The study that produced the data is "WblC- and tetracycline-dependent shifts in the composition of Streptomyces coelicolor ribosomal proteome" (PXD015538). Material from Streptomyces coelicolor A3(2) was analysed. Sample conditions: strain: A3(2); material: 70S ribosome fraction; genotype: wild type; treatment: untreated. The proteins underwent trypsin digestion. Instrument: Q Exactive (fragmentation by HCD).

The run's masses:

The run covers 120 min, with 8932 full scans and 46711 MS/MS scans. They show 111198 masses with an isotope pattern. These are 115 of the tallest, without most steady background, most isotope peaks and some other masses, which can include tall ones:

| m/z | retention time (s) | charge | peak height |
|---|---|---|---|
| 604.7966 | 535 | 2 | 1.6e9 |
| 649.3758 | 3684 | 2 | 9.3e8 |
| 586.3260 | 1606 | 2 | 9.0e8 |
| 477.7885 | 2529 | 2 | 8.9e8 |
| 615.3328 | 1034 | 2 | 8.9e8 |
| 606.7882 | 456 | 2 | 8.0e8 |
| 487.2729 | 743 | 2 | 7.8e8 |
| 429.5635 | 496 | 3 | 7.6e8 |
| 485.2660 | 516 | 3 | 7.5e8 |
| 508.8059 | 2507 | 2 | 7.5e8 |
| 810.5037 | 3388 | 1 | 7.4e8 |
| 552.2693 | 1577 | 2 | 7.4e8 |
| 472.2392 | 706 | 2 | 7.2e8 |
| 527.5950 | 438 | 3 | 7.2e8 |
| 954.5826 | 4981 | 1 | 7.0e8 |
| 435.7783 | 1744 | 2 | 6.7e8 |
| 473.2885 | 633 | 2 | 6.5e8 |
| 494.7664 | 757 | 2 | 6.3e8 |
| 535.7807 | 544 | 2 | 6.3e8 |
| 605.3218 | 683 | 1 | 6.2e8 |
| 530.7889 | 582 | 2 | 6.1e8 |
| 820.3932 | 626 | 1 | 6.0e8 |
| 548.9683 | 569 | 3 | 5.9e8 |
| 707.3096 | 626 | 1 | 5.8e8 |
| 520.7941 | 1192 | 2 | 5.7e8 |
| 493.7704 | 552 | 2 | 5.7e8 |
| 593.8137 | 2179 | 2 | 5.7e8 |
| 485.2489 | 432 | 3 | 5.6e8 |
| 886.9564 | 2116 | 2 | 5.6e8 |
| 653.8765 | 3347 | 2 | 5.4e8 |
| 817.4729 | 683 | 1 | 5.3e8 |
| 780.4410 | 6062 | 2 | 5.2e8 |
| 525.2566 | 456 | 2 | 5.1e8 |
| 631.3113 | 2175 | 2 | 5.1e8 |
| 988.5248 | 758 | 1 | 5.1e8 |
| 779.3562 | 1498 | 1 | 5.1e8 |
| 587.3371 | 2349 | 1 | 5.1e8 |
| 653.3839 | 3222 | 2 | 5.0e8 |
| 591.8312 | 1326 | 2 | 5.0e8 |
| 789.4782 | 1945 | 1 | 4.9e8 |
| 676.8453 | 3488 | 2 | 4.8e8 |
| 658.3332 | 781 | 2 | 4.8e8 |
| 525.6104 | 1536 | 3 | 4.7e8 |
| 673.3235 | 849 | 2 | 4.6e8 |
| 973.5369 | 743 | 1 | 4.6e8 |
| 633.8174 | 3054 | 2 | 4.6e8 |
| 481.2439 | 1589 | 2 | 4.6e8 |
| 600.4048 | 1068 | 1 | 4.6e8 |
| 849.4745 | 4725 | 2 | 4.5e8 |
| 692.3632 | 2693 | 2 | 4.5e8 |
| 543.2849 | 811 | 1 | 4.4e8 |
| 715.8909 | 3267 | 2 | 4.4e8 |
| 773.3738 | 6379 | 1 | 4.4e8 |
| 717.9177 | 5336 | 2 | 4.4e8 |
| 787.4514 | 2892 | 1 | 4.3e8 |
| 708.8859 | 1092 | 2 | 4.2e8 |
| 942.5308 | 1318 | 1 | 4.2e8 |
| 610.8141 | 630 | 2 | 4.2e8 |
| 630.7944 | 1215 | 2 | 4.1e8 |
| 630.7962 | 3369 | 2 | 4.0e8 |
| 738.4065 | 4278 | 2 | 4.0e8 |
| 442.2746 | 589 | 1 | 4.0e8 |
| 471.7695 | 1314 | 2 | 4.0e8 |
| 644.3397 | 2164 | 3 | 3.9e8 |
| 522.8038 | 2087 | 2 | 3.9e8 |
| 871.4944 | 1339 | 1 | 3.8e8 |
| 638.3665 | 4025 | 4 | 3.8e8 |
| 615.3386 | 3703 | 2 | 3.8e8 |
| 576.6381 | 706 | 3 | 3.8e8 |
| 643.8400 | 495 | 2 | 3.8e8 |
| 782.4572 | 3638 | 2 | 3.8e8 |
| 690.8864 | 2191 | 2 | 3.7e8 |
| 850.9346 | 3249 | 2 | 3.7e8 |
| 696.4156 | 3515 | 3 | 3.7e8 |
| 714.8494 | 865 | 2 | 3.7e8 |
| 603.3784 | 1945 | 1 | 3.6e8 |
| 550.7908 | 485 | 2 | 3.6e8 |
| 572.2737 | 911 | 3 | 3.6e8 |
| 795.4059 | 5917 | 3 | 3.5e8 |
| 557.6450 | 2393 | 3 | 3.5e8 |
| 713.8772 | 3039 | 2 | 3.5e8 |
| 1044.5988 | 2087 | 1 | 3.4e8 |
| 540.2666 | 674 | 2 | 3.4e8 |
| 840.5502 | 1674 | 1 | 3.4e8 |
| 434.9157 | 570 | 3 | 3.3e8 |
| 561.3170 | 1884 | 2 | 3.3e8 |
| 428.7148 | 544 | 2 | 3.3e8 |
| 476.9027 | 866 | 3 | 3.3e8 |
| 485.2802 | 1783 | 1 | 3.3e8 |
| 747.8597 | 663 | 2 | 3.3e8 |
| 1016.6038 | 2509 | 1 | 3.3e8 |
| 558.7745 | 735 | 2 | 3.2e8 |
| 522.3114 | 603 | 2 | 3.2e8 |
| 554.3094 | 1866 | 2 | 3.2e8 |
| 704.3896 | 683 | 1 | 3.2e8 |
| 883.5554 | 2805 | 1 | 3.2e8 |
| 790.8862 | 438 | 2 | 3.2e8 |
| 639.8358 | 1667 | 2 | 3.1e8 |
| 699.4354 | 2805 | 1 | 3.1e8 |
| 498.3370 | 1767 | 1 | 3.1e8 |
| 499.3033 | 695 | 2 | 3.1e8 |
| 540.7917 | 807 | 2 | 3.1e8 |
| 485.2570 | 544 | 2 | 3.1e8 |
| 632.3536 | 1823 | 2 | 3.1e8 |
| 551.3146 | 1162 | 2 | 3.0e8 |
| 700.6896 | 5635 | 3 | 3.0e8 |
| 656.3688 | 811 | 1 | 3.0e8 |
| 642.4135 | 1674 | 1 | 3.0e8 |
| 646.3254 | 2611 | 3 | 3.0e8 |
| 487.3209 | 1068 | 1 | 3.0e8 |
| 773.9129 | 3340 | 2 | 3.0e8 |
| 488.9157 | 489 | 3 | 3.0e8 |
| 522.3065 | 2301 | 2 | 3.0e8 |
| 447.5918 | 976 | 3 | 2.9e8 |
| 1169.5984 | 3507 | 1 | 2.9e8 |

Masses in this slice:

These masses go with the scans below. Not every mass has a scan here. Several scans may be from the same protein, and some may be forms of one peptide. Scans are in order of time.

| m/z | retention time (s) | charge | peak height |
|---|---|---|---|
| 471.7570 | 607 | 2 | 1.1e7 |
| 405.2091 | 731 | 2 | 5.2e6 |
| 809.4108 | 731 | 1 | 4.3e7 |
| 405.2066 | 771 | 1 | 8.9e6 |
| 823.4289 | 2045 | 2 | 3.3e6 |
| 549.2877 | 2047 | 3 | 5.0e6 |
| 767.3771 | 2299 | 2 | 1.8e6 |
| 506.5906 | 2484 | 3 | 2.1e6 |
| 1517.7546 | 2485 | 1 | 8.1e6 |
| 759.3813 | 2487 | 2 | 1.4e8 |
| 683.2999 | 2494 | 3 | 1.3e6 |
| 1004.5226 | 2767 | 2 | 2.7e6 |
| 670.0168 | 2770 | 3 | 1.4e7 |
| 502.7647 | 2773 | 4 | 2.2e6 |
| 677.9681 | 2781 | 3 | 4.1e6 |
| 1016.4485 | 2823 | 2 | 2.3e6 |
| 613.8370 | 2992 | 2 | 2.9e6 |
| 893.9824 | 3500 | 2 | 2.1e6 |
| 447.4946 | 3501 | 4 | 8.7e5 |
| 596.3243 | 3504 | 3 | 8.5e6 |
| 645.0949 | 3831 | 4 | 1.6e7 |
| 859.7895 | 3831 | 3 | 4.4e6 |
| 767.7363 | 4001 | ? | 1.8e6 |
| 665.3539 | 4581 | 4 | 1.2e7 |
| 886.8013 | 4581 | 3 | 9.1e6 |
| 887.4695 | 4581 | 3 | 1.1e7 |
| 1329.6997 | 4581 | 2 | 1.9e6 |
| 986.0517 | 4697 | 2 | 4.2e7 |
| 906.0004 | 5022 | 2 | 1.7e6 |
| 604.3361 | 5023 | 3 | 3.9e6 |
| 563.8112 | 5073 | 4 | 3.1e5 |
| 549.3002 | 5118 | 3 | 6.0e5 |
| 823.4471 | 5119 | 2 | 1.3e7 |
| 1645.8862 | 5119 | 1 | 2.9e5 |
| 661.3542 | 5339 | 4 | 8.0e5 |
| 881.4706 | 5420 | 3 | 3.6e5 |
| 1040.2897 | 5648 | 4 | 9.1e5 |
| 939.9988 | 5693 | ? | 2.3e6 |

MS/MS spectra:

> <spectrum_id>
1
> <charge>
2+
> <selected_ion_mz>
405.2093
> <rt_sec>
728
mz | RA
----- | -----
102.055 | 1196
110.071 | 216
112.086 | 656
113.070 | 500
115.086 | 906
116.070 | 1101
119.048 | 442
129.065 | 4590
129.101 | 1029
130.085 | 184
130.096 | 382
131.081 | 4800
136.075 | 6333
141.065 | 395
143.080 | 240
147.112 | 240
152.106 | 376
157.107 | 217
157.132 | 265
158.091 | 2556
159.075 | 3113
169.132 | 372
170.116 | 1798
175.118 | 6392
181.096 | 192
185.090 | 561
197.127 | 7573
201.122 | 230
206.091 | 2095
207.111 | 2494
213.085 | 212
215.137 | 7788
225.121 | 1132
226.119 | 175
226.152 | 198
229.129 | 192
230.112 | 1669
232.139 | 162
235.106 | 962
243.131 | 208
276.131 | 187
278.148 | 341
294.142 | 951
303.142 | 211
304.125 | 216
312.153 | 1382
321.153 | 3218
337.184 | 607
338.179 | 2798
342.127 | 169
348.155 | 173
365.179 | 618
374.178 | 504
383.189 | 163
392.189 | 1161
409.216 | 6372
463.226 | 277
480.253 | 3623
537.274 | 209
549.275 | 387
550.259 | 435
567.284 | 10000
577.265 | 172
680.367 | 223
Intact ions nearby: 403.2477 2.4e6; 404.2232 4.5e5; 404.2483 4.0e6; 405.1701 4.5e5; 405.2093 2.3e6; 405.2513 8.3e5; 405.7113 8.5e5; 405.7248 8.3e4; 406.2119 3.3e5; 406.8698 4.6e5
Candidate sequences:
- EISAAYR (99%)
Protein: Polyribonucleotide nucleotidyltransferase (pnp, Q8CJQ6)
Assignments:
- y1, 175.118
- y2, 338.179
- y3, 409.216
- y4, 480.253
- y5, 567.284
- y6, 680.367
- b2, 243.131
- y1-H2O, 157.107
- y1-NH3, 158.091
- y2-NH3, 321.153
- y3-NH3, 392.189
- y4-NH3, 463.226
- y5-H2O, 549.275
- y5-NH3, 550.259
- b2-H2O, 225.121
- b3-H2O, 312.153
- b4-H2O, 383.189
- a1, 102.055
- a2, 215.137
- AA-CO internal, 115.086
- SA-CO internal, 131.081
- SA-H2O internal, 141.065
- AA internal, 143.080
- SA internal, 159.075
- IS internal, 201.122
- AY-CO internal, 207.111
- SAA internal, 230.112
- AY internal, 235.106
- imm R-NH3, 112.086
- imm Y, 136.075

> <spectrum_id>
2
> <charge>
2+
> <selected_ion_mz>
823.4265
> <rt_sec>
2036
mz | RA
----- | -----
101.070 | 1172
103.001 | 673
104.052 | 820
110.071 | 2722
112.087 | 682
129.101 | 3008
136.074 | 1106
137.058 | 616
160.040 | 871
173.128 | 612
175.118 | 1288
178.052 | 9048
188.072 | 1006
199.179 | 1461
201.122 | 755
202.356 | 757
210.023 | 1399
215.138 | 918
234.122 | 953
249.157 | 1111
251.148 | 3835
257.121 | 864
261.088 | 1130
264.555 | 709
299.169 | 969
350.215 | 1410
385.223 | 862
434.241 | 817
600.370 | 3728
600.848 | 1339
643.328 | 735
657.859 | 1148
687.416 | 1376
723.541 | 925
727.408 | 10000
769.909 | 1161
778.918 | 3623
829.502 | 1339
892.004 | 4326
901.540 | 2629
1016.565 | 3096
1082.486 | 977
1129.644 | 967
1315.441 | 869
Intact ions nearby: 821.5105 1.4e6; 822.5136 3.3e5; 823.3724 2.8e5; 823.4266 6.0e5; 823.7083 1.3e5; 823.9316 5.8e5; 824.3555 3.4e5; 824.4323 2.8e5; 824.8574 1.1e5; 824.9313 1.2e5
Candidate sequences:
- MEQQLDTLSPVTRK (90%)
Protein: Polyribonucleotide nucleotidyltransferase (pnp, Q8CJQ6)
Assignments:
- y6, 687.416
- y8, 901.540
- y9, 1016.565
- y10, 1129.644
- b2, 261.088
- y1-H2O, 129.101
- imm Q, 101.070
- imm M, 104.052
- imm R-NH3, 112.087

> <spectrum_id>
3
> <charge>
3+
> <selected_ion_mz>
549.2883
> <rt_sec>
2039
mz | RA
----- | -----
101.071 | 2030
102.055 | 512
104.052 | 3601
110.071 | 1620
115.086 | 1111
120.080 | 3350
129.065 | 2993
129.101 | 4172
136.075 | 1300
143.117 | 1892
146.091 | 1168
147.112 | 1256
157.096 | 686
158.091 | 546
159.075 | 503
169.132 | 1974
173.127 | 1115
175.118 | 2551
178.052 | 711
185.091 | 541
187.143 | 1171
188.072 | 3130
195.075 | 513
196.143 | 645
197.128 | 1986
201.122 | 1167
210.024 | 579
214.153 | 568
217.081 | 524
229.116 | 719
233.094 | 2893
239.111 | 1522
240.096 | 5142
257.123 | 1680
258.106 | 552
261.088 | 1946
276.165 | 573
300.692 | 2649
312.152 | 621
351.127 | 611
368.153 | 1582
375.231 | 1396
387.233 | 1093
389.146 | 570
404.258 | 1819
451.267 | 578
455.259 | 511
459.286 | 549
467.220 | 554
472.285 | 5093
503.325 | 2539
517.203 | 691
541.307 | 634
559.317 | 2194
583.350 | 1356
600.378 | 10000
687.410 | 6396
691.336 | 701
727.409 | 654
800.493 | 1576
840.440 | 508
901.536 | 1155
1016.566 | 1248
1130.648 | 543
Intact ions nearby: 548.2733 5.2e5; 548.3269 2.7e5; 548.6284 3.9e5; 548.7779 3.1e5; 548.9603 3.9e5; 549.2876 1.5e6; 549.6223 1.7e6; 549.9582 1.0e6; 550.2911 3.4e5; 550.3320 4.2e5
The same neutral mass as scan 2, in a different charge state and at about the same time. The peaks in common include that scan's b2, y6, y8 and y9.
Candidate sequences:
- MEQQLDTLSPVTRK (99%)
Protein: Polyribonucleotide nucleotidyltransferase (pnp, Q8CJQ6)
Assignments:
- y1, 147.112
- y3, 404.258
- y4, 503.325
- y5, 600.378
- y5²⁺, 300.692
- y6, 687.410
- y7, 800.493
- y8, 901.536
- y9, 1016.566
- b2, 261.088
- b3, 389.146
- b4, 517.203
- y1-H2O, 129.101
- y3-NH3, 387.233
- y5-NH3, 583.350
- a2, 233.094
- imm Q, 101.071
- imm E, 102.055
- imm M, 104.052

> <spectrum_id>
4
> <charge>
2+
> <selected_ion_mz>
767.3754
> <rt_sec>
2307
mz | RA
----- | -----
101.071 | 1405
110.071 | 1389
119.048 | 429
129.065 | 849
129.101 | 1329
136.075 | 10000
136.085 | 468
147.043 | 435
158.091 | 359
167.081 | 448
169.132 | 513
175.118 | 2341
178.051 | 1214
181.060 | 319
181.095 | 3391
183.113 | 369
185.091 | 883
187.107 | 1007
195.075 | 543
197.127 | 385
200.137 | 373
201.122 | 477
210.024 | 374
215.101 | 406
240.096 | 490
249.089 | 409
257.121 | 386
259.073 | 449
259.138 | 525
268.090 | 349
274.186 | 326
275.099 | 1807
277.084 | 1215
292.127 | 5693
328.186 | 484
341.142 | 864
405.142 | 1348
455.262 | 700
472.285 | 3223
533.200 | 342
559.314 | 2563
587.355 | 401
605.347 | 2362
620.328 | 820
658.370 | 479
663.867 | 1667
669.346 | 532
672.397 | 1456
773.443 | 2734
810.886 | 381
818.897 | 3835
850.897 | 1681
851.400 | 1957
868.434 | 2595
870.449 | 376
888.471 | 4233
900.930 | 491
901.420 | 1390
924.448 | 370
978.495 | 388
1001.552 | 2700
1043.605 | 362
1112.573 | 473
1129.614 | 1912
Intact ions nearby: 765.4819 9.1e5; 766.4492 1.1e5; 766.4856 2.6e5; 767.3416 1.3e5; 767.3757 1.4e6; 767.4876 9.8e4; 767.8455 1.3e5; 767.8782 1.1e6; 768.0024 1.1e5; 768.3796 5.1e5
Candidate sequences:
- M(ox)EQQLDTLSPVTR (99%)
Protein: Polyribonucleotide nucleotidyltransferase (pnp, Q8CJQ6)
Assignments:
- y1, 175.118
- y4, 472.285
- y5, 559.314
- y6, 672.397
- y7, 773.443
- y8, 888.471
- y9, 1001.552
- y10, 1129.614
- b2, 277.084
- b3, 405.142
- b4, 533.200
- y1-NH3, 158.091
- y2-NH3, 259.138
- y4-NH3, 455.262
- y6-NH3²⁺, 328.186
- y8-H2O, 870.449
- y10-NH3, 1112.573
- y11-H2O²⁺, 620.328
- b2-H2O, 259.073
- b3-CH4SO, 341.142
- a2, 249.089
- imm Q, 101.071

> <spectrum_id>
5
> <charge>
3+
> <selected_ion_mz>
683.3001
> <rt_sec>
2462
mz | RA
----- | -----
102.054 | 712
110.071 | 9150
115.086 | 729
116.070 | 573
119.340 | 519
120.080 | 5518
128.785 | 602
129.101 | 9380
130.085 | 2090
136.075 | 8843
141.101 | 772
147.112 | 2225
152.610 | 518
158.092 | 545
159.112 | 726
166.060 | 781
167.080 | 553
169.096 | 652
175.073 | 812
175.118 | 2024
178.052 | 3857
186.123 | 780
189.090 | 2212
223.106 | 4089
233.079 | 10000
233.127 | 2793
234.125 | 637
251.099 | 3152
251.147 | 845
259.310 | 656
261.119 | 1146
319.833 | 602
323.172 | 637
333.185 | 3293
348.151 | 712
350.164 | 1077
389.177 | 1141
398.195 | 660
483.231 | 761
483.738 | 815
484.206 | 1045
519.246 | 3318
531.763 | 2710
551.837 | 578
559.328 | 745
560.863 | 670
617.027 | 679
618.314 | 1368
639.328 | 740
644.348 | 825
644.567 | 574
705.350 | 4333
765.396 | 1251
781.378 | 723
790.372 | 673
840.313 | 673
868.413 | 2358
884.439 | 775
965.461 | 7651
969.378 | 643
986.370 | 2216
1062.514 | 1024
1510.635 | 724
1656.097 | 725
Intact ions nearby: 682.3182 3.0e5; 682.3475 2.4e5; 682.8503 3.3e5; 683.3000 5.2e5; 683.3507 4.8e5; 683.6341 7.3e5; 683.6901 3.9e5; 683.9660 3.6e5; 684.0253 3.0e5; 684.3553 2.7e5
Candidate sequences:
- YM(ox)HNYNFPPYSVGETGR (99%)
Protein: Polyribonucleotide nucleotidyltransferase (pnp, Q8CJQ6)
Assignments:
- y1, 175.118
- y3, 333.185
- y5, 519.246
- y6, 618.314
- y7, 705.350
- y8, 868.413
- y9, 965.461
- y9²⁺, 483.231
- y10, 1062.514
- y10²⁺, 531.763
- b7, 986.370
- y1-NH3, 158.092
- y4-NH3²⁺, 223.106
- PY-CO internal, 233.127
- YS internal, 251.099
- PY internal, 261.119
- PYS internal, 348.151
- imm E, 102.054
- imm H, 110.071
- imm F, 120.080
- imm Y, 136.075

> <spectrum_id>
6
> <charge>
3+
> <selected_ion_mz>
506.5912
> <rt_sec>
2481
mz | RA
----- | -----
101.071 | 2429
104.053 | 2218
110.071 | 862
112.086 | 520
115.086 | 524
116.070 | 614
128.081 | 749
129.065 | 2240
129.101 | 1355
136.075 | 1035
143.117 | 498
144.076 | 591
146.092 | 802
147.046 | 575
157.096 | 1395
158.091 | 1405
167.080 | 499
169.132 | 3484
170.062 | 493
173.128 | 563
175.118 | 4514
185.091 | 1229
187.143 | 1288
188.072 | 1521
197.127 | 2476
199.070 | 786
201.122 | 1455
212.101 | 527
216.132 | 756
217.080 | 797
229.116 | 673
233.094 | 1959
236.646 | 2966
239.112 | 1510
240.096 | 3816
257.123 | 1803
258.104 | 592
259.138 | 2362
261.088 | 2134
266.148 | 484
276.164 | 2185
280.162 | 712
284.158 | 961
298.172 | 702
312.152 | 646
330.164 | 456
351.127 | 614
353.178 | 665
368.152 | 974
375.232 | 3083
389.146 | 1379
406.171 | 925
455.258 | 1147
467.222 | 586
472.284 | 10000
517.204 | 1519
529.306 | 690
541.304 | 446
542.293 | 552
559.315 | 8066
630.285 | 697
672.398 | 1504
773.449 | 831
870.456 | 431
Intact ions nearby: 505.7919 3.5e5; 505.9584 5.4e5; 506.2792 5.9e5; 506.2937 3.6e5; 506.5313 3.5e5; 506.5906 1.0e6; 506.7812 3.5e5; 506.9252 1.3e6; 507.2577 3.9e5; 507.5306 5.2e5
Relative to scan 4, this peptide measures about 15.98 Da lighter. The peaks in common include that scan's y1, y4, y5, y6 and y7. Moved by the same mass: that scan's b4 to 517.204.
Candidate sequences:
- MEQQLDTLSPVTR (99%)
Protein: Polyribonucleotide nucleotidyltransferase (pnp, Q8CJQ6)
Assignments:
- y1, 175.118
- y2, 276.164
- y3, 375.232
- y4, 472.284
- y4²⁺, 236.646
- y5, 559.315
- y5²⁺, 280.162
- y6, 672.398
- y7, 773.449
- b2, 261.088
- b3, 389.146
- b4, 517.204
- b5, 630.285
- y1-NH3, 158.091
- y2-NH3, 259.138
- y4-NH3, 455.258
- y5-H2O, 541.304
- y5-NH3, 542.293
- y8-H2O, 870.456
- a2, 233.094
- SP-CO internal, 157.096
- SP-H2O internal, 167.080
- PV-CO internal, 169.132
- LS-CO internal, 173.128
- SP internal, 185.091
- PV internal, 197.127
- DT-H2O internal, 199.070
- LS internal, 201.122
- DT internal, 217.080
- LD internal, 229.116
- QQ internal, 257.123
- SPV-H2O internal, 266.148
- SPV internal, 284.158
- LSP internal, 298.172
- LDT-H2O internal, 312.152
- LDT internal, 330.164
- imm Q, 101.071
- imm M, 104.053
- imm R-NH3, 112.086

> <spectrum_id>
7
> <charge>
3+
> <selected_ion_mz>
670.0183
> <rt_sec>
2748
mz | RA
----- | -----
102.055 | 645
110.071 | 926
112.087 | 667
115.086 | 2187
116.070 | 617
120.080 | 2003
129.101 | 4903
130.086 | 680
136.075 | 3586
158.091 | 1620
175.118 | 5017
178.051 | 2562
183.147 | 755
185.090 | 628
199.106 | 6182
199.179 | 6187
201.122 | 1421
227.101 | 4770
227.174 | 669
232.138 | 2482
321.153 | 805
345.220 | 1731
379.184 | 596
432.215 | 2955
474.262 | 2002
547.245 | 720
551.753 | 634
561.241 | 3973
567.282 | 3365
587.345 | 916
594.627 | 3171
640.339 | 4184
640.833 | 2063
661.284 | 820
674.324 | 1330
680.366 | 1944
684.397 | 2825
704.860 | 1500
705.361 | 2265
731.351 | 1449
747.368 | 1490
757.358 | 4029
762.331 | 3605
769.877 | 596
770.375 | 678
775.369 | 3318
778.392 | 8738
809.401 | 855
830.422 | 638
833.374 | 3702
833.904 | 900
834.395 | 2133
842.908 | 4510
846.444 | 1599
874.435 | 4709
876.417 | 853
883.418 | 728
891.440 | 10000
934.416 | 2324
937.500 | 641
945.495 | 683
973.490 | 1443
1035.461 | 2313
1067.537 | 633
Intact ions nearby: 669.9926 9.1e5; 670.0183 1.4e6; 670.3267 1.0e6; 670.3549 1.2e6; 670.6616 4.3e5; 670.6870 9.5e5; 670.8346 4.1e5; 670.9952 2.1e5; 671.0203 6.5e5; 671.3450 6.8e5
Against scan 1, this peptide measures about 1198.63 Da heavier. The peaks in common include scan 1's y1, y5 and y6.
Candidate sequences:
- LLPEFEGREKEISAAYR (99%)
Protein: Polyribonucleotide nucleotidyltransferase (pnp, Q8CJQ6)
Assignments:
- y1, 175.118
- y5, 567.282
- y6, 680.366
- y7, 809.401
- y8, 937.500
- y11²⁺, 640.339
- y12²⁺, 704.860
- y13²⁺, 778.392
- y14²⁺, 842.908
- y15²⁺, 891.440
- y15³⁺, 594.627
- b2, 227.174
- y1-NH3, 158.091
- y2-NH3, 321.153
- y13-NH3²⁺, 769.877
- y14-H2O²⁺, 833.904
- y14-NH3²⁺, 834.395
- a2, 199.179
- imm E, 102.055
- imm R-NH3, 112.087
- imm F, 120.080
- imm Y, 136.075
- y12²⁺ M+1, 705.361
- y13-NH3²⁺ M+1, 770.375

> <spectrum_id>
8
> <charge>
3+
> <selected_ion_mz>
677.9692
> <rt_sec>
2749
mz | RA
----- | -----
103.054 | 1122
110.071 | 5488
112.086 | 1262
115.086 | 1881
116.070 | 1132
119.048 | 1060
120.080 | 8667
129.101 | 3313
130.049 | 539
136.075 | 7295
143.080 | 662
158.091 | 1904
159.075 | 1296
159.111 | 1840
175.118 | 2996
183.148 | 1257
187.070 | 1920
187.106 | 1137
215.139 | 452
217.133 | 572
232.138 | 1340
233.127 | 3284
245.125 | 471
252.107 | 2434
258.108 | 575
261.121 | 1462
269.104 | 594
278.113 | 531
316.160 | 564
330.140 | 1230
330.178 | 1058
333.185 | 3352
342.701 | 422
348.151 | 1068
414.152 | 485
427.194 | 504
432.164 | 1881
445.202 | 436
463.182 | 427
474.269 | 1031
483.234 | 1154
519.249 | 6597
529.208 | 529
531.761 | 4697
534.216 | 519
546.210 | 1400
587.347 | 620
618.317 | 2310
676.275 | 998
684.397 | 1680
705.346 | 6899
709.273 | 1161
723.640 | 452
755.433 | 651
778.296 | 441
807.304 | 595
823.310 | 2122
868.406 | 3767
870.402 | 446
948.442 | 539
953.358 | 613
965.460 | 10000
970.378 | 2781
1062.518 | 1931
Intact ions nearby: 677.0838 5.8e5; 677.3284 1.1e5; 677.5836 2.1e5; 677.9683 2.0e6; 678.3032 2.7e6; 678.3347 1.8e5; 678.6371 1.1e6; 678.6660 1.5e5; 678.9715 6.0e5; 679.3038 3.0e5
Relative to scan 5, the neutral mass is about 15.99 Da lighter. Recurring here: scan 5's y5, y6, y7, y8, y9, y9²⁺, y10 and y10²⁺. Shifted by that mass: scan 5's b7 to 970.378.
Candidate sequences:
- YMHNYNFPPYSVGETGR (99%)
Protein: Polyribonucleotide nucleotidyltransferase (pnp, Q8CJQ6)
Assignments:
- y1, 175.118
- y2, 232.138
- y3, 333.185
- y5, 519.249
- y6, 618.317
- y7, 705.346
- y8, 868.406
- y9, 965.460
- y9²⁺, 483.234
- y10, 1062.518
- y10²⁺, 531.761
- b3, 432.164
- b4, 546.210
- b5, 709.273
- b6, 823.310
- b7, 970.378
- b8²⁺, 534.216
- y1-NH3, 158.091
- y3-NH3, 316.160
- y4-NH3, 445.202
- y9-NH3, 948.442
- b3-H2O, 414.152
- b7-NH3, 953.358
- TG internal, 159.075
- SV-CO internal, 159.111
- GE internal, 187.070
- SV internal, 187.106
- FP-CO internal, 217.133
- PY-CO internal, 233.127
- FP internal, 245.125
- HN internal, 252.107
- PY internal, 261.121
- MH internal, 269.104
- NY internal, 278.113
- PYS-H2O internal, 330.140
- PYS internal, 348.151
- HNYN internal, 529.208
- imm H, 110.071
- imm R-NH3, 112.086
- imm F, 120.080
- imm Y, 136.075

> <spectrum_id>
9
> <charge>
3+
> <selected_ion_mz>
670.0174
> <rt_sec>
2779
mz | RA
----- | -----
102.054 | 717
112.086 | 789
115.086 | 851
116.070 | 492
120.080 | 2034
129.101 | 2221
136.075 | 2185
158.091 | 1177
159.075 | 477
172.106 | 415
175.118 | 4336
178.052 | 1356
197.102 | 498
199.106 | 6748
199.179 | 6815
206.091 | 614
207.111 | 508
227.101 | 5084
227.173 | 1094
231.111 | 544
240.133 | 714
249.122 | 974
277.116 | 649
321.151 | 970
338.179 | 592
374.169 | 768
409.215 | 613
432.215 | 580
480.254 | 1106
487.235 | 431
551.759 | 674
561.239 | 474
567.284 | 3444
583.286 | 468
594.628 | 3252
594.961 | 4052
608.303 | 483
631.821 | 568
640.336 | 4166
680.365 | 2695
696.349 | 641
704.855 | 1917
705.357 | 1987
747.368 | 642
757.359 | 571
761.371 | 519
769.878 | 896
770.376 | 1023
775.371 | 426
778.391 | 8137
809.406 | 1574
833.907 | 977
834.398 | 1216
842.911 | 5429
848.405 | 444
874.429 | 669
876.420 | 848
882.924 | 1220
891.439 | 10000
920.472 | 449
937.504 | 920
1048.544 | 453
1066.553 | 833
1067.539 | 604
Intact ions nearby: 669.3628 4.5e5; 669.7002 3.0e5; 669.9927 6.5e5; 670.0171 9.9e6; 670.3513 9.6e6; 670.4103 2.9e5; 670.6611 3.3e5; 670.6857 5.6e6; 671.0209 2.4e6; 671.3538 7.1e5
The same precursor as scan 7. Shared peaks include that scan's y7, y8, y11²⁺, y12²⁺, y13²⁺, y14²⁺, y15²⁺ and y15³⁺.
Candidate sequences:
- LLPEFEGREKEISAAYR (99%)
Protein: Polyribonucleotide nucleotidyltransferase (pnp, Q8CJQ6)
Assignments:
- y1, 175.118
- y2, 338.179
- y3, 409.215
- y4, 480.254
- y5, 567.284
- y6, 680.365
- y7, 809.406
- y8, 937.504
- y9, 1066.553
- y11²⁺, 640.336
- y12²⁺, 704.855
- y13²⁺, 778.391
- y14²⁺, 842.911
- y15²⁺, 891.439
- y15³⁺, 594.628
- b2, 227.173
- y1-NH3, 158.091
- y2-NH3, 321.151
- y8-NH3, 920.472
- y9-H2O, 1048.544
- y11-NH3²⁺, 631.821
- y12-NH3²⁺, 696.349
- y13-NH3²⁺, 769.878
- y14-H2O²⁺, 833.907
- y14-NH3²⁺, 834.398
- y15-NH3²⁺, 882.924
- a2, 199.179
- SA internal, 159.075
- PE-CO internal, 199.106
- PE internal, 227.101
- EF-CO internal, 249.122
- EF internal, 277.116
- PEF internal, 374.169
- imm E, 102.054
- imm R-NH3, 112.086
- imm F, 120.080
- imm Y, 136.075
- y15³⁺ M+1, 594.961
- y12²⁺ M+1, 705.357
- y13-NH3²⁺ M+1, 770.376

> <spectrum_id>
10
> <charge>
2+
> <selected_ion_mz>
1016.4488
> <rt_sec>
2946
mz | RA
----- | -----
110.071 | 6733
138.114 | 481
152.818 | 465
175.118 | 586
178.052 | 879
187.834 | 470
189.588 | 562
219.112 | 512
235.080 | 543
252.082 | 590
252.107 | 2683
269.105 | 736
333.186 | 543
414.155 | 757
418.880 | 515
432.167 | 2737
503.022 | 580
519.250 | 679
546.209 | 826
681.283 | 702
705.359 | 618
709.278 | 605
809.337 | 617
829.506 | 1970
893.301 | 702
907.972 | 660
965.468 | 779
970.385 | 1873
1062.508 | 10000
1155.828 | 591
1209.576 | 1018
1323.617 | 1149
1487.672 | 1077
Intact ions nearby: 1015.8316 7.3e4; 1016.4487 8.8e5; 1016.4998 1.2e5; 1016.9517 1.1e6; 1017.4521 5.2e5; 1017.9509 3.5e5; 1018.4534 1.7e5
The same neutral mass as scan 8, in a different charge state, but 3 min later. Shared peaks include scan 8's b5, b7, y1, y3, y5, y7, y9 and y10.
Candidate sequences:
- YMHNYNFPPYSVGETGR (99%)
Protein: Polyribonucleotide nucleotidyltransferase (pnp, Q8CJQ6)
Assignments:
- y1, 175.118
- y3, 333.186
- y5, 519.250
- y7, 705.359
- y9, 965.468
- y10, 1062.508
- y11, 1209.576
- y12, 1323.617
- b3, 432.167
- b4, 546.209
- b5, 709.278
- b7, 970.385
- b3-H2O, 414.155
- HN internal, 252.107
- MH internal, 269.105
- imm H, 110.071

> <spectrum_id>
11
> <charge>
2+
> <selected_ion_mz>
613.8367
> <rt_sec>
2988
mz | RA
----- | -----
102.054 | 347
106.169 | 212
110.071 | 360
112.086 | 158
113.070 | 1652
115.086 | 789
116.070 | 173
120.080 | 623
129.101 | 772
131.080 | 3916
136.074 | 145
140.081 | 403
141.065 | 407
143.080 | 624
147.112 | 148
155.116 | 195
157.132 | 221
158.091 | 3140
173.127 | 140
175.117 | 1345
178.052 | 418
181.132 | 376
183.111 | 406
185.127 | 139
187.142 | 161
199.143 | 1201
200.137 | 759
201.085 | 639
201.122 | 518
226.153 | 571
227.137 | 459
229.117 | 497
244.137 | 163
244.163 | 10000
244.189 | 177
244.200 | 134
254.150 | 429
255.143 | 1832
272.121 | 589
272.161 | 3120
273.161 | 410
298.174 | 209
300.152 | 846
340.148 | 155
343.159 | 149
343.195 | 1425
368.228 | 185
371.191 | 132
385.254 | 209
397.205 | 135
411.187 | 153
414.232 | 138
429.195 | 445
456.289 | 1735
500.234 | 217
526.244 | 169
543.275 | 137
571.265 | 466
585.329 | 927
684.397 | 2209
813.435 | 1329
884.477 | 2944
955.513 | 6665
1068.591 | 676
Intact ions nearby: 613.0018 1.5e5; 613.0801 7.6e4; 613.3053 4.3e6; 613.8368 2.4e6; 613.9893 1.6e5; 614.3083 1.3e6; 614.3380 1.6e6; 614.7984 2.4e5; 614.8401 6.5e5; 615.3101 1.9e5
Candidate sequences:
- (cam)-TLAAEVEAIPR (80%)
- none of these (20%)
Protein: Polyribonucleotide nucleotidyltransferase (pnp, Q8CJQ6), if the peptide is right
Assignments:
- y1, 175.117
- y3, 385.254
- y4, 456.289
- y5, 585.329
- y6, 684.397
- y7, 813.435
- y8, 884.477
- y10, 1068.591
- b2, 272.161
- b3, 343.195
- b4, 414.232
- b5, 543.275
- b9, 955.513
- y1-NH3, 158.091
- y2-NH3, 255.143
- y3-NH3, 368.228
- b2-H2O, 254.150
- a1, 131.080
- a2, 244.163
- AA-CO internal, 115.086
- AA internal, 143.080
- LA-CO internal, 157.132
- LA internal, 185.127
- AE internal, 201.085
- EV-CO internal, 201.122
- EV internal, 229.117
- AAE internal, 272.121
- AEV internal, 300.152
- AAEV internal, 371.191
- AEVE internal, 429.195
- imm E, 102.054
- imm R-NH3, 112.086

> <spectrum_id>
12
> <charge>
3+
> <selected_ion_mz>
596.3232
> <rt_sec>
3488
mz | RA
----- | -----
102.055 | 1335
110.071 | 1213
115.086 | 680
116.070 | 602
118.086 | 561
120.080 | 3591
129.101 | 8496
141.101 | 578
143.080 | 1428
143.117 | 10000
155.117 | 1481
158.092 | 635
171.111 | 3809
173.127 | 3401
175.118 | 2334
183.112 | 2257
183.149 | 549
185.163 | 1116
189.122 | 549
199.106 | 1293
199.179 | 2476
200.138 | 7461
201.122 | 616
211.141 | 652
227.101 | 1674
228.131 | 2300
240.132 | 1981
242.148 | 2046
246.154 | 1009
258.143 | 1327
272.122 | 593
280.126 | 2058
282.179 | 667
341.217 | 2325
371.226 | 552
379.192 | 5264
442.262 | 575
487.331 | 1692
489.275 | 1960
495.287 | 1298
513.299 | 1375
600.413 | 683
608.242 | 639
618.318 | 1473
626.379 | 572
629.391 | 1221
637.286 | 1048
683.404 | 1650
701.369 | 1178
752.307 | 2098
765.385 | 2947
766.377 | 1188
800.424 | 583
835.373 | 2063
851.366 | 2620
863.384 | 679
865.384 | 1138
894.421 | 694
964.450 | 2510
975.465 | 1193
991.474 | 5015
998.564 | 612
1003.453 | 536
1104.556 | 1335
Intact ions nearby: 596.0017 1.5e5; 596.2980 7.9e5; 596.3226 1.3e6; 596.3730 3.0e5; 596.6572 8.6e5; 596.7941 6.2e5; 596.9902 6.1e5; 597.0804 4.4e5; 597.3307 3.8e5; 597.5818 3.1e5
Candidate sequences:
- GLAAEKLLPEFEGREK (99%)
Protein: Polyribonucleotide nucleotidyltransferase (pnp, Q8CJQ6)
Assignments:
- y4, 489.275
- y5, 618.318
- y6, 765.385
- y7, 894.421
- y8, 991.474
- y9, 1104.556
- b2, 171.111
- b3, 242.148
- b7, 683.404
- y1-H2O, 129.101
- y2-H2O, 258.143
- y14-NH3²⁺, 800.424
- a2, 143.117
- AAE internal, 272.122
- EKL internal, 371.226
- AEKL internal, 442.262
- imm E, 102.055
- imm F, 120.080

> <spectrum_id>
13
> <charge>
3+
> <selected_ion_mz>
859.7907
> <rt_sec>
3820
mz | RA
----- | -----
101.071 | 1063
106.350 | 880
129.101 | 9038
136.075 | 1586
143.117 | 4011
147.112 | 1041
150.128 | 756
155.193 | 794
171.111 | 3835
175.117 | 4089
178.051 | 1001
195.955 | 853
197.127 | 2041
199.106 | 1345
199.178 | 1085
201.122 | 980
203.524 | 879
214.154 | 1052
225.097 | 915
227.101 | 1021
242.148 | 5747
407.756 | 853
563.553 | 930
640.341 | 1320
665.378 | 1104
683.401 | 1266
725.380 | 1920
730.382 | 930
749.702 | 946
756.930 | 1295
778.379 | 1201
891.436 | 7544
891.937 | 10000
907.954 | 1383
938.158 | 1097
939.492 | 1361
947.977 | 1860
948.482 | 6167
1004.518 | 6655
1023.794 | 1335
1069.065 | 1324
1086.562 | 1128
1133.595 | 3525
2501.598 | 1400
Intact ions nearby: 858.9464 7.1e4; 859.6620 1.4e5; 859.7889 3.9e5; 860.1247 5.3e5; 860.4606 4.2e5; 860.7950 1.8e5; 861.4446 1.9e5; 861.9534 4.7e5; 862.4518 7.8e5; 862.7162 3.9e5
Compared with scan 7, this peptide measures about 569.32 Da heavier. The peaks in common include scan 7's y1, y11²⁺ and y15²⁺.
Candidate sequences:
- GLAAEKLLPEFEGREKEISAAYR (90%)
Protein: Polyribonucleotide nucleotidyltransferase (pnp, Q8CJQ6)
Assignments:
- y1, 175.117
- y11²⁺, 640.341
- y15²⁺, 891.436
- y16²⁺, 947.977
- y17²⁺, 1004.518
- b2, 171.111
- b3, 242.148
- b7, 683.401
- a2, 143.117
- a3, 214.154
- imm Y, 136.075
- y15²⁺ M+1, 891.937

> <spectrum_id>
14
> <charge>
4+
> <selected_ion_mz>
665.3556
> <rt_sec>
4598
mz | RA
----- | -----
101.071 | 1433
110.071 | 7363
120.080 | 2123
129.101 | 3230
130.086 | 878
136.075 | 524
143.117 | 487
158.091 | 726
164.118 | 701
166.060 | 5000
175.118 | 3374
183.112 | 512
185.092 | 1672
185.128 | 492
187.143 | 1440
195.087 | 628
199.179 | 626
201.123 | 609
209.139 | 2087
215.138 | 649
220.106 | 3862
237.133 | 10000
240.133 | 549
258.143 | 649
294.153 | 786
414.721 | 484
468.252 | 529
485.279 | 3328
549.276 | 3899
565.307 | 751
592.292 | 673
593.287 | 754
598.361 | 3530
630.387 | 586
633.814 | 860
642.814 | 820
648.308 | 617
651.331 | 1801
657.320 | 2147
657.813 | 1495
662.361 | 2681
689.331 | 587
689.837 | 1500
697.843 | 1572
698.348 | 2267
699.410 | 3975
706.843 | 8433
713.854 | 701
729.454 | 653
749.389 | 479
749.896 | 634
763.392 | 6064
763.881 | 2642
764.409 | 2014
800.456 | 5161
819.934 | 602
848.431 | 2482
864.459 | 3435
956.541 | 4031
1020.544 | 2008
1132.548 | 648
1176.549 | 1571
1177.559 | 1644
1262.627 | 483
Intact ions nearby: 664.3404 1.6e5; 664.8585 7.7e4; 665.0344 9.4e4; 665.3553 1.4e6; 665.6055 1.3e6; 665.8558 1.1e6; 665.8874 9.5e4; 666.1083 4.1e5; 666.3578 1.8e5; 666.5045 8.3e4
Candidate sequences:
- VHGSALFERGETQILGVTTLNM(ox)LR (99%)
Protein: Polyribonucleotide nucleotidyltransferase (pnp, Q8CJQ6)
Assignments:
- y1, 175.118
- y4, 549.276
- y5, 662.361
- y7, 864.459
- y9, 1020.544
- b2, 237.133
- b3, 294.153
- b6, 565.307
- b11²⁺, 592.292
- b12²⁺, 642.814
- b13²⁺, 706.843
- b14²⁺, 763.392
- b15²⁺, 819.934
- b16²⁺, 848.431
- y1-NH3, 158.091
- y4-CH4SO, 485.279
- y5-CH4SO, 598.361
- y6-CH4SO, 699.410
- y7-CH4SO, 800.456
- y9-CH4SO, 956.541
- b12-H2O²⁺, 633.814
- b13-H2O²⁺, 697.843
- a2, 209.139
- VT-H2O internal, 183.112
- AL internal, 185.128
- TL-CO internal, 187.143
- HG internal, 195.087
- VT internal, 201.123
- TL internal, 215.138
- GVT-H2O internal, 240.133
- GVT internal, 258.143
- imm Q, 101.071
- imm H, 110.071
- imm F, 120.080
- b13-H2O²⁺ M+1, 698.348

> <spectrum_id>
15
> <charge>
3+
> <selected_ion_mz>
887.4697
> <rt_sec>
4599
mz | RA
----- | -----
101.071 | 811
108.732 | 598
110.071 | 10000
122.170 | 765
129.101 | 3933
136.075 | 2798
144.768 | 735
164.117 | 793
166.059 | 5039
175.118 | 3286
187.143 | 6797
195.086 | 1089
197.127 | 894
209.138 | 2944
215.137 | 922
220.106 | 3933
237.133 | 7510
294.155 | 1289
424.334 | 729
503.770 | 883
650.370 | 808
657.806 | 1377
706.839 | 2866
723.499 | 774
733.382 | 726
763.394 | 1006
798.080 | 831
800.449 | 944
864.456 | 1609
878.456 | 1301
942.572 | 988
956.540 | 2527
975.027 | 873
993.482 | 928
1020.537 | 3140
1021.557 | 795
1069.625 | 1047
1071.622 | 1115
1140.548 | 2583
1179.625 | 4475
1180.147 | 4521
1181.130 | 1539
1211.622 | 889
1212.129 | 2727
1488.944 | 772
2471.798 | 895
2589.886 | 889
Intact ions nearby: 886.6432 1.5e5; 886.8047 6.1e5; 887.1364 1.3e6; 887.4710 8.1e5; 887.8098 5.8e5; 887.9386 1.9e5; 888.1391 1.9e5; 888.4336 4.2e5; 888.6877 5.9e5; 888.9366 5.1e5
Candidate sequences:
- VHGSALFERGETQILGVTTLNM(ox)LR picked at isotope +2 (90%)
Protein: Polyribonucleotide nucleotidyltransferase (pnp, Q8CJQ6)
Assignments:
- y1, 175.118
- y7, 864.456
- y9, 1020.537
- y22²⁺, 1211.622
- b2, 237.133
- b3, 294.155
- b13²⁺, 706.839
- b14²⁺, 763.394
- y9-CH4SO, 956.540
- y10-CH4SO, 1069.625
- a2, 209.138
- imm Q, 101.071
- imm H, 110.071
- y22²⁺ M+1, 1212.129

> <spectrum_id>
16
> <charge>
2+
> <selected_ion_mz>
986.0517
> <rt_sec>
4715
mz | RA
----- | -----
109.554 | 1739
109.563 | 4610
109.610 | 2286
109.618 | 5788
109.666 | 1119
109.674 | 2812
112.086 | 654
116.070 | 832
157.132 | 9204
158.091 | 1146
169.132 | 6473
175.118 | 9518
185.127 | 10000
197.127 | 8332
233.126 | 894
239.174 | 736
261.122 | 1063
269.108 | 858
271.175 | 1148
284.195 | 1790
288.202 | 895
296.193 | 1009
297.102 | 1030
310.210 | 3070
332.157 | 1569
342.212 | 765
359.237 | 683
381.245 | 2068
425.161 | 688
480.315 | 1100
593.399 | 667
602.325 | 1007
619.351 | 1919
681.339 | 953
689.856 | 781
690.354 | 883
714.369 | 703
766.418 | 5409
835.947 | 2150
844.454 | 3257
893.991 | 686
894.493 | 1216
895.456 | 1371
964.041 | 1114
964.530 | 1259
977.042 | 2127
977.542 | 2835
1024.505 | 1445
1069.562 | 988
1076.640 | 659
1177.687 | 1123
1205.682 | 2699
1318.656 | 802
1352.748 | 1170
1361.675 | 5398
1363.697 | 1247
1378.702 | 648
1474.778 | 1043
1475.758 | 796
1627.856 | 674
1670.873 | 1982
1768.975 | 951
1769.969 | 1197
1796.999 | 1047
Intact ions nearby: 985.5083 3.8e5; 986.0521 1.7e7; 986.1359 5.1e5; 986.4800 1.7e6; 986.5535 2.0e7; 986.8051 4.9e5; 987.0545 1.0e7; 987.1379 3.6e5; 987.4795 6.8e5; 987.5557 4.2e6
Candidate sequences:
- AIVPVLPTREEFPYAIR (99%)
Protein: Polyribonucleotide nucleotidyltransferase (pnp, Q8CJQ6)
Assignments:
- y1, 175.118
- y2, 288.202
- y3, 359.237
- y5, 619.351
- y6, 766.418
- y7, 895.456
- y8, 1024.505
- y11, 1378.702
- y11²⁺, 689.856
- y14²⁺, 844.454
- y15²⁺, 893.991
- b2, 185.127
- b3, 284.195
- b4, 381.245
- b5, 480.315
- b6, 593.399
- b10, 1076.640
- b11, 1205.682
- b12, 1352.748
- y1-NH3, 158.091
- y2-NH3, 271.175
- y3-NH3, 342.212
- y5-NH3, 602.325
- y11-NH3, 1361.675
- y11-NH3²⁺, 681.339
- y14-NH3, 1670.873
- y14-NH3²⁺, 835.947
- y15-H2O, 1768.975
- a2, 157.132
- a11, 1177.687
- p-H2O²⁺, 977.042
- p-NH3²⁺, 977.542
- VP-CO internal, 169.132
- VP internal, 197.127
- PY-CO internal, 233.126
- PY internal, 261.122
- VPV internal, 296.193
- IVP internal, 310.210
- PYA internal, 332.157
- imm R-NH3, 112.086
- y11²⁺ M+1, 690.354
- y15²⁺ M+1, 894.493
- y15-H2O M+1, 1769.969

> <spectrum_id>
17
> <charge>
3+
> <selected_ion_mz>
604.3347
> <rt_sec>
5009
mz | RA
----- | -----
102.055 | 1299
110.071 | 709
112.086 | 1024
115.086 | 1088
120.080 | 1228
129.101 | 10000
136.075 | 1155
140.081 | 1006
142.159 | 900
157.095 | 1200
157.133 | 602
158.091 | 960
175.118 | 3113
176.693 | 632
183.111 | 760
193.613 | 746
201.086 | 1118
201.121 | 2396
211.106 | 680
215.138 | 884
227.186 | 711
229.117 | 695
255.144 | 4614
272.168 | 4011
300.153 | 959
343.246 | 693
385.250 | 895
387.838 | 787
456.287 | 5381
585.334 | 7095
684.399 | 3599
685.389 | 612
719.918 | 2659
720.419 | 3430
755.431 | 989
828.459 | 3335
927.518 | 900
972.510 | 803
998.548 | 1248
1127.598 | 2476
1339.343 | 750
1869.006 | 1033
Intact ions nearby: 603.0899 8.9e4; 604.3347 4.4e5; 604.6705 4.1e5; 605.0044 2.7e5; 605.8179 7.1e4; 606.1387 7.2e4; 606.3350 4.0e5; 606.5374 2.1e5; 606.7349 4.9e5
Candidate sequences:
- GVTDIRTLAAEVEAIPR (99%)
Protein: Polyribonucleotide nucleotidyltransferase (pnp, Q8CJQ6)
Assignments:
- y1, 175.118
- y2, 272.168
- y3, 385.250
- y4, 456.287
- y5, 585.334
- y6, 684.399
- y13²⁺, 719.918
- b2, 157.095
- b9, 927.518
- b10, 998.548
- b11, 1127.598
- y1-NH3, 158.091
- y2-NH3, 255.144
- a2, 129.101
- VT-H2O internal, 183.111
- AE internal, 201.086
- VT internal, 201.121
- TL internal, 215.138
- DI internal, 229.117
- AEV internal, 300.153
- imm E, 102.055
- imm R-NH3, 112.086
- y13²⁺ M+1, 720.419

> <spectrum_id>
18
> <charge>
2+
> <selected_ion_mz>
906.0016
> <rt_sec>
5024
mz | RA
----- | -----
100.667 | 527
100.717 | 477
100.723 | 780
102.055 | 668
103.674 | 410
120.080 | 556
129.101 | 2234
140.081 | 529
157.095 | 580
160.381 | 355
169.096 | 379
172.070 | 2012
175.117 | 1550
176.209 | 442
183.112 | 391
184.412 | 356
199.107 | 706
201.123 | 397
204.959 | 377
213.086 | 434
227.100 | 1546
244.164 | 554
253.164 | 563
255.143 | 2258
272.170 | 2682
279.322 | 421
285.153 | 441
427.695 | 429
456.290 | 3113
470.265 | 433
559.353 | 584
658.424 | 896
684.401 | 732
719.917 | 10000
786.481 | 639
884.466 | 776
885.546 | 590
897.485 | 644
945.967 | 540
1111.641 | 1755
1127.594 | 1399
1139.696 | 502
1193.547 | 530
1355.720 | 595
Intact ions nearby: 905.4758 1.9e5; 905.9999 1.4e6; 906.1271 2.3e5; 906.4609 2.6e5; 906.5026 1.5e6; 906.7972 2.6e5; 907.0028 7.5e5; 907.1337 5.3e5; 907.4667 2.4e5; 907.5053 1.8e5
Same neutral mass as scan 17, in a different charge state and at about the same time. The peaks in common include scan 17's b2, b11, y1, y2, y4, y6 and y13²⁺.
Candidate sequences:
- GVTDIRTLAAEVEAIPR (90%)
Protein: Polyribonucleotide nucleotidyltransferase (pnp, Q8CJQ6)
Assignments:
- y1, 175.117
- y2, 272.170
- y4, 456.290
- y6, 684.401
- y8, 884.466
- y13²⁺, 719.917
- b2, 157.095
- b11, 1127.594
- b13, 1355.720
- y2-NH3, 255.143
- a2, 129.101
- p-NH3²⁺, 897.485
- VT-H2O internal, 183.112
- VT internal, 201.123
- imm E, 102.055

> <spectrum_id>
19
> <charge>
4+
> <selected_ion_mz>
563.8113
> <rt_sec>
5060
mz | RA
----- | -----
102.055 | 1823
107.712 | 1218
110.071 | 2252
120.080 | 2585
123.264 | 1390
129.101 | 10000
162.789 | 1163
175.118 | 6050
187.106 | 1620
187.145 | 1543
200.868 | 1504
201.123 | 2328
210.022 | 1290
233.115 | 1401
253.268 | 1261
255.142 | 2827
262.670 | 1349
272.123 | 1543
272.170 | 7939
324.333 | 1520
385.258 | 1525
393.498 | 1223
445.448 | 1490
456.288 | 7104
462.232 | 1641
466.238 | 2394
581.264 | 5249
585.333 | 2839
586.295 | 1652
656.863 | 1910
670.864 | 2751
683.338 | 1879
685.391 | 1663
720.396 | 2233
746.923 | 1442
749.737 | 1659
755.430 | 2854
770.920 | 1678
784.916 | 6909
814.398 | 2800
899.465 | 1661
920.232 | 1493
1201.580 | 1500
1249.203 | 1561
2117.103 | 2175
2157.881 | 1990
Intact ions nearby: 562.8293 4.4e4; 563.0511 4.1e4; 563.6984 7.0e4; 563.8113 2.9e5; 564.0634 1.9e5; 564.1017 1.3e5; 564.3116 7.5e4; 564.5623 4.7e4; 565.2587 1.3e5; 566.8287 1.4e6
Compared with scan 18, the neutral mass is about 441.23 Da heavier. The peaks in common include scan 18's y1, y2 and y4.
Candidate sequences:
- IDGRGVTDIRTLAAEVEAIPR (90%)
Protein: Polyribonucleotide nucleotidyltransferase (pnp, Q8CJQ6)
Assignments:
- y1, 175.118
- y2, 272.170
- y3, 385.258
- y4, 456.288
- y5, 585.333
- b8, 814.398
- b14²⁺, 720.396
- b15²⁺, 784.916
- y2-NH3, 255.142
- a2, 201.123
- AAE internal, 272.123
- imm E, 102.055

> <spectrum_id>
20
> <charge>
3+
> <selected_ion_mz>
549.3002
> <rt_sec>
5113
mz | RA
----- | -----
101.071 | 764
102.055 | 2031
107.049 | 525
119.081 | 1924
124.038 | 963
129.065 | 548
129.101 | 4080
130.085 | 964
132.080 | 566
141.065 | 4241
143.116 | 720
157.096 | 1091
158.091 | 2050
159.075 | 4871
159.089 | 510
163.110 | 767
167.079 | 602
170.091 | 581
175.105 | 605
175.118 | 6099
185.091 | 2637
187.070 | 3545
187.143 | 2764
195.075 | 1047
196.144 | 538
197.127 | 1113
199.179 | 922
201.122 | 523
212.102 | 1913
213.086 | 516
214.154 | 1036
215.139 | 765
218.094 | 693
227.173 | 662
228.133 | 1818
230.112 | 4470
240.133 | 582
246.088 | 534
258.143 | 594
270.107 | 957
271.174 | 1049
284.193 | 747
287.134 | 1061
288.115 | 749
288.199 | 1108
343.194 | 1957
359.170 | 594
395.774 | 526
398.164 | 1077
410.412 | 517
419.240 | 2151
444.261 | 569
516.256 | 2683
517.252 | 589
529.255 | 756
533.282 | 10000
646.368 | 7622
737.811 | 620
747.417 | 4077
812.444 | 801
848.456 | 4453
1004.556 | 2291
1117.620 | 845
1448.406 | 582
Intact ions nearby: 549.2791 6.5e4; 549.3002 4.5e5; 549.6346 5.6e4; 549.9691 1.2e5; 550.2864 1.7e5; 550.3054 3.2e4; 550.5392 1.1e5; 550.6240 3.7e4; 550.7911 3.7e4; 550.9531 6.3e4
Candidate sequences:
- GETQILGVTTLNMLR (99%)
Protein: Polyribonucleotide nucleotidyltransferase (pnp, Q8CJQ6)
Assignments:
- y1, 175.118
- y2, 288.199
- y3, 419.240
- y4, 533.282
- y5, 646.368
- y6, 747.417
- y7, 848.456
- y9, 1004.556
- y10, 1117.620
- b2, 187.070
- b3, 288.115
- b5, 529.255
- y1-NH3, 158.091
- y2-NH3, 271.174
- y4-NH3, 516.256
- b3-H2O, 270.107
- b4-H2O, 398.164
- a2, 159.075
- GV-CO internal, 129.101
- GV internal, 157.096
- TL-CO internal, 187.143
- TL-H2O internal, 197.127
- IL-CO internal, 199.179
- VT internal, 201.122
- TQ-H2O internal, 212.102
- TL internal, 215.139
- NM-CO internal, 218.094
- IL internal, 227.173
- LN internal, 228.133
- TQ internal, 230.112
- GVT-H2O internal, 240.133
- NM internal, 246.088
- GVT internal, 258.143
- ILG internal, 284.193
- TQI internal, 343.194
- LNM internal, 359.170
- imm Q, 101.071
- imm E, 102.055

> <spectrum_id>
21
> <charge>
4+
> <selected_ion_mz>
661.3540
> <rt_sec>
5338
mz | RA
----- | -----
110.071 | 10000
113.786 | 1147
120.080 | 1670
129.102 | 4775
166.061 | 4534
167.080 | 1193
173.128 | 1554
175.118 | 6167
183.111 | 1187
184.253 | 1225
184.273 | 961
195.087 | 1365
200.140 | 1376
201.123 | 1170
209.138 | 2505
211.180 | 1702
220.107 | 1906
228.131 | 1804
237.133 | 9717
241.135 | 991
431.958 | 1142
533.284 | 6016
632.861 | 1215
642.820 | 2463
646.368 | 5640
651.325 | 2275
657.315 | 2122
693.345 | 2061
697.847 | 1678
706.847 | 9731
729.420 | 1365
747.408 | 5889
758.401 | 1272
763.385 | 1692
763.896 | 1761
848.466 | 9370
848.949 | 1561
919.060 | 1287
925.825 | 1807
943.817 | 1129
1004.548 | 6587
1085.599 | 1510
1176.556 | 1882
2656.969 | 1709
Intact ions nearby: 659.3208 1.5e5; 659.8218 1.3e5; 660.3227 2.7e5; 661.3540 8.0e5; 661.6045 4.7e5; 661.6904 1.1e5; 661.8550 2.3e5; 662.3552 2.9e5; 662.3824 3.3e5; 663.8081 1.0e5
Compared with scan 14, the neutral mass is about 16.01 Da lighter. The peaks in common include that scan's b2, b12²⁺, b13²⁺, b14²⁺ and y1. Shifted by that mass: that scan's y5 to 646.368, y7 to 848.466, y9 to 1004.548.
Candidate sequences:
- VHGSALFERGETQILGVTTLNMLR (90%)
Protein: Polyribonucleotide nucleotidyltransferase (pnp, Q8CJQ6)
Assignments:
- y1, 175.118
- y4, 533.284
- y5, 646.368
- y6, 747.408
- y7, 848.466
- y9, 1004.548
- b2, 237.133
- b12²⁺, 642.820
- b13²⁺, 706.847
- b14²⁺, 763.385
- b13-H2O²⁺, 697.847
- a2, 209.138
- VT-CO internal, 173.128
- VT-H2O internal, 183.111
- HG internal, 195.087
- LN-CO internal, 200.140
- VT internal, 201.123
- LN internal, 228.131
- imm H, 110.071
- imm F, 120.080

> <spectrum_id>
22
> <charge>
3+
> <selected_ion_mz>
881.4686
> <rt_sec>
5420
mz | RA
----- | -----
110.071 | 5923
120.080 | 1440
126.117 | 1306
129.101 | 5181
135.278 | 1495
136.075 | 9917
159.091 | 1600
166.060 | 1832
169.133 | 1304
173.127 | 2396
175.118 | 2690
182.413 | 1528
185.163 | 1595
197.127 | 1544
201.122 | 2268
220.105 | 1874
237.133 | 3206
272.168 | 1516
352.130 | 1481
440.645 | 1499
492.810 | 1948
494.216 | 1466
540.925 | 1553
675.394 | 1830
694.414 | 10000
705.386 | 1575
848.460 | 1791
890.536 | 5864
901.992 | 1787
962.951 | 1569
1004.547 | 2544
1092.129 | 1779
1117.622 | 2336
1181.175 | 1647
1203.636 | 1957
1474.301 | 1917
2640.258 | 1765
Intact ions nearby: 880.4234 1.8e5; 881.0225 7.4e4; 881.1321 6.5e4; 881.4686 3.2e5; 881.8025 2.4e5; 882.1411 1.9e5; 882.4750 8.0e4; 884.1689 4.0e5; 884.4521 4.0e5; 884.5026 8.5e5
Same neutral mass as scan 21, at another charge. Shared peaks include scan 21's b2, y1, y7 and y9.
Candidate sequences:
- VHGSALFERGETQILGVTTLNMLR (60%)
- none of these (40%)
Protein: Polyribonucleotide nucleotidyltransferase (pnp, Q8CJQ6), if the peptide is right
Assignments:
- y1, 175.118
- y7, 848.460
- y9, 1004.547
- y10, 1117.622
- y22²⁺, 1203.636
- b2, 237.133
- imm H, 110.071
- imm F, 120.080

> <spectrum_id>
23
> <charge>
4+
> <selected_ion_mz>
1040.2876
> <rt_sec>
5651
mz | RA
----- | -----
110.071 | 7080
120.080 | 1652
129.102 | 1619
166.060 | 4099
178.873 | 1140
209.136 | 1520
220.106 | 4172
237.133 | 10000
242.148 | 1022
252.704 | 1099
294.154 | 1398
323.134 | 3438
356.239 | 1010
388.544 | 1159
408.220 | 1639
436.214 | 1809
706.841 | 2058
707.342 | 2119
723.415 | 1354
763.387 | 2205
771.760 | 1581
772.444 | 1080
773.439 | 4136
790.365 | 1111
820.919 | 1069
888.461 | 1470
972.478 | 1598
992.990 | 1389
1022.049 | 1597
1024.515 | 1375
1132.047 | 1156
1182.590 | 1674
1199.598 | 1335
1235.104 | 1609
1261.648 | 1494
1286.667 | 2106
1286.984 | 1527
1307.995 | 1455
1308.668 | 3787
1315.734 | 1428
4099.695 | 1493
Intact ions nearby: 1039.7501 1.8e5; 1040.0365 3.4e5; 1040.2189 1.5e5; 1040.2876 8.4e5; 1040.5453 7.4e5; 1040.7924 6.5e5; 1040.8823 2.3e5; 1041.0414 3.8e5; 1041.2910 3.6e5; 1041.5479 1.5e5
Candidate sequences:
- VHGSALFERGETQILGVTTLNMLRM(ox)EQQLDTLSPVTR picked at isotope +1 (30%)
- VHGSALFERGETQILGVTTLNM(ox)LRMEQQLDTLSPVTR picked at isotope +1 (25%)
- none of these (45%)
Protein: Polyribonucleotide nucleotidyltransferase (pnp, Q8CJQ6), if the peptide is right
Assignments under the best match:
- y7, 773.439
- y8, 888.461
- y17²⁺, 1024.515
- b2, 237.133
- b3, 294.154
- b13²⁺, 706.841
- b14²⁺, 763.387
- b34³⁺, 1261.648
- a2, 209.136
- imm H, 110.071
- imm F, 120.080
- b13²⁺ M+1, 707.342

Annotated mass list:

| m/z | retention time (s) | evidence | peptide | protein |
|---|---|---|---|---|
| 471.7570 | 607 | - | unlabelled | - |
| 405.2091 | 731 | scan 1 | EISAAYR | pnp |
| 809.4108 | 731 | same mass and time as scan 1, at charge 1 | EISAAYR | pnp |
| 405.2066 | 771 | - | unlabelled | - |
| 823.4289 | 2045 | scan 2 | MEQQLDTLSPVTRK | pnp |
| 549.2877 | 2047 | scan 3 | MEQQLDTLSPVTRK | pnp |
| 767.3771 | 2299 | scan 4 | M(ox)EQQLDTLSPVTR | pnp |
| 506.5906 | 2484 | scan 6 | MEQQLDTLSPVTR | pnp |
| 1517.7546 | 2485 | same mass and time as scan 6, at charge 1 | MEQQLDTLSPVTR | pnp |
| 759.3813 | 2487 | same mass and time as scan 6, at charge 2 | MEQQLDTLSPVTR | pnp |
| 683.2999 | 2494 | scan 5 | YM(ox)HNYNFPPYSVGETGR | pnp |
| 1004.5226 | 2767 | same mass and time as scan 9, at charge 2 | LLPEFEGREKEISAAYR | pnp |
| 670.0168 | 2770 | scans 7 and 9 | LLPEFEGREKEISAAYR | pnp |
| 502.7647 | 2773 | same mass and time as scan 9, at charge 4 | LLPEFEGREKEISAAYR | pnp |
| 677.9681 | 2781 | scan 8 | YMHNYNFPPYSVGETGR | pnp |
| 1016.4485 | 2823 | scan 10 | YMHNYNFPPYSVGETGR | pnp |
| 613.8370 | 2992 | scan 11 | (cam)-TLAAEVEAIPR (uncertain) | pnp, if the peptide is right |
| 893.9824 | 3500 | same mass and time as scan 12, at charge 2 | GLAAEKLLPEFEGREK | pnp |
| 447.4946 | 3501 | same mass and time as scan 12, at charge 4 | GLAAEKLLPEFEGREK | pnp |
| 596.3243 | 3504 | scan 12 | GLAAEKLLPEFEGREK | pnp |
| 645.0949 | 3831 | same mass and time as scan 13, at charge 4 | GLAAEKLLPEFEGREKEISAAYR | pnp |
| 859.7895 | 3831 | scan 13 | GLAAEKLLPEFEGREKEISAAYR | pnp |
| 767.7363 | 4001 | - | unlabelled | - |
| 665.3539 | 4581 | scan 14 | VHGSALFERGETQILGVTTLNM(ox)LR | pnp |
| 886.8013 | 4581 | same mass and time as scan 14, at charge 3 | VHGSALFERGETQILGVTTLNM(ox)LR | pnp |
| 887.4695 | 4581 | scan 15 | VHGSALFERGETQILGVTTLNM(ox)LR picked at isotope +2 | pnp |
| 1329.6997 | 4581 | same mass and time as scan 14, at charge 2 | VHGSALFERGETQILGVTTLNM(ox)LR | pnp |
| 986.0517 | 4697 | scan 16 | AIVPVLPTREEFPYAIR | pnp |
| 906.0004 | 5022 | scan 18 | GVTDIRTLAAEVEAIPR | pnp |
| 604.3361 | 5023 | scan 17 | GVTDIRTLAAEVEAIPR | pnp |
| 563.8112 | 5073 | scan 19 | IDGRGVTDIRTLAAEVEAIPR | pnp |
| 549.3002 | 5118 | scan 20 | GETQILGVTTLNMLR | pnp |
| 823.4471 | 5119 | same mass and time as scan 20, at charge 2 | GETQILGVTTLNMLR | pnp |
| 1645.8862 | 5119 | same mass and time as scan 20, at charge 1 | GETQILGVTTLNMLR | pnp |
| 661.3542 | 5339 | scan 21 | VHGSALFERGETQILGVTTLNMLR | pnp |
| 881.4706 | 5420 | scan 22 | VHGSALFERGETQILGVTTLNMLR (uncertain) | pnp, if the peptide is right |
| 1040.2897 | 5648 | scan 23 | VHGSALFERGETQILGVTTLNMLRM(ox)EQQLDTLSPVTR picked at isotope +1 (only a guess) | pnp, if the peptide is right |
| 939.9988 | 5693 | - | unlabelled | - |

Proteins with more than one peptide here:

- Scans 1, 2, 3, 4, 5, 6, 7, 8, 9, 10, 12, 13, 14, 15, 16, 17, 18, 19, 20 and 21: 12 peptides of Polyribonucleotide nucleotidyltransferase (pnp, Q8CJQ6). These scans cover residues 300-322, 340-398, 400-416 and 434-450 of its 739 residues. Scans 11, 22 and 23 may belong here too.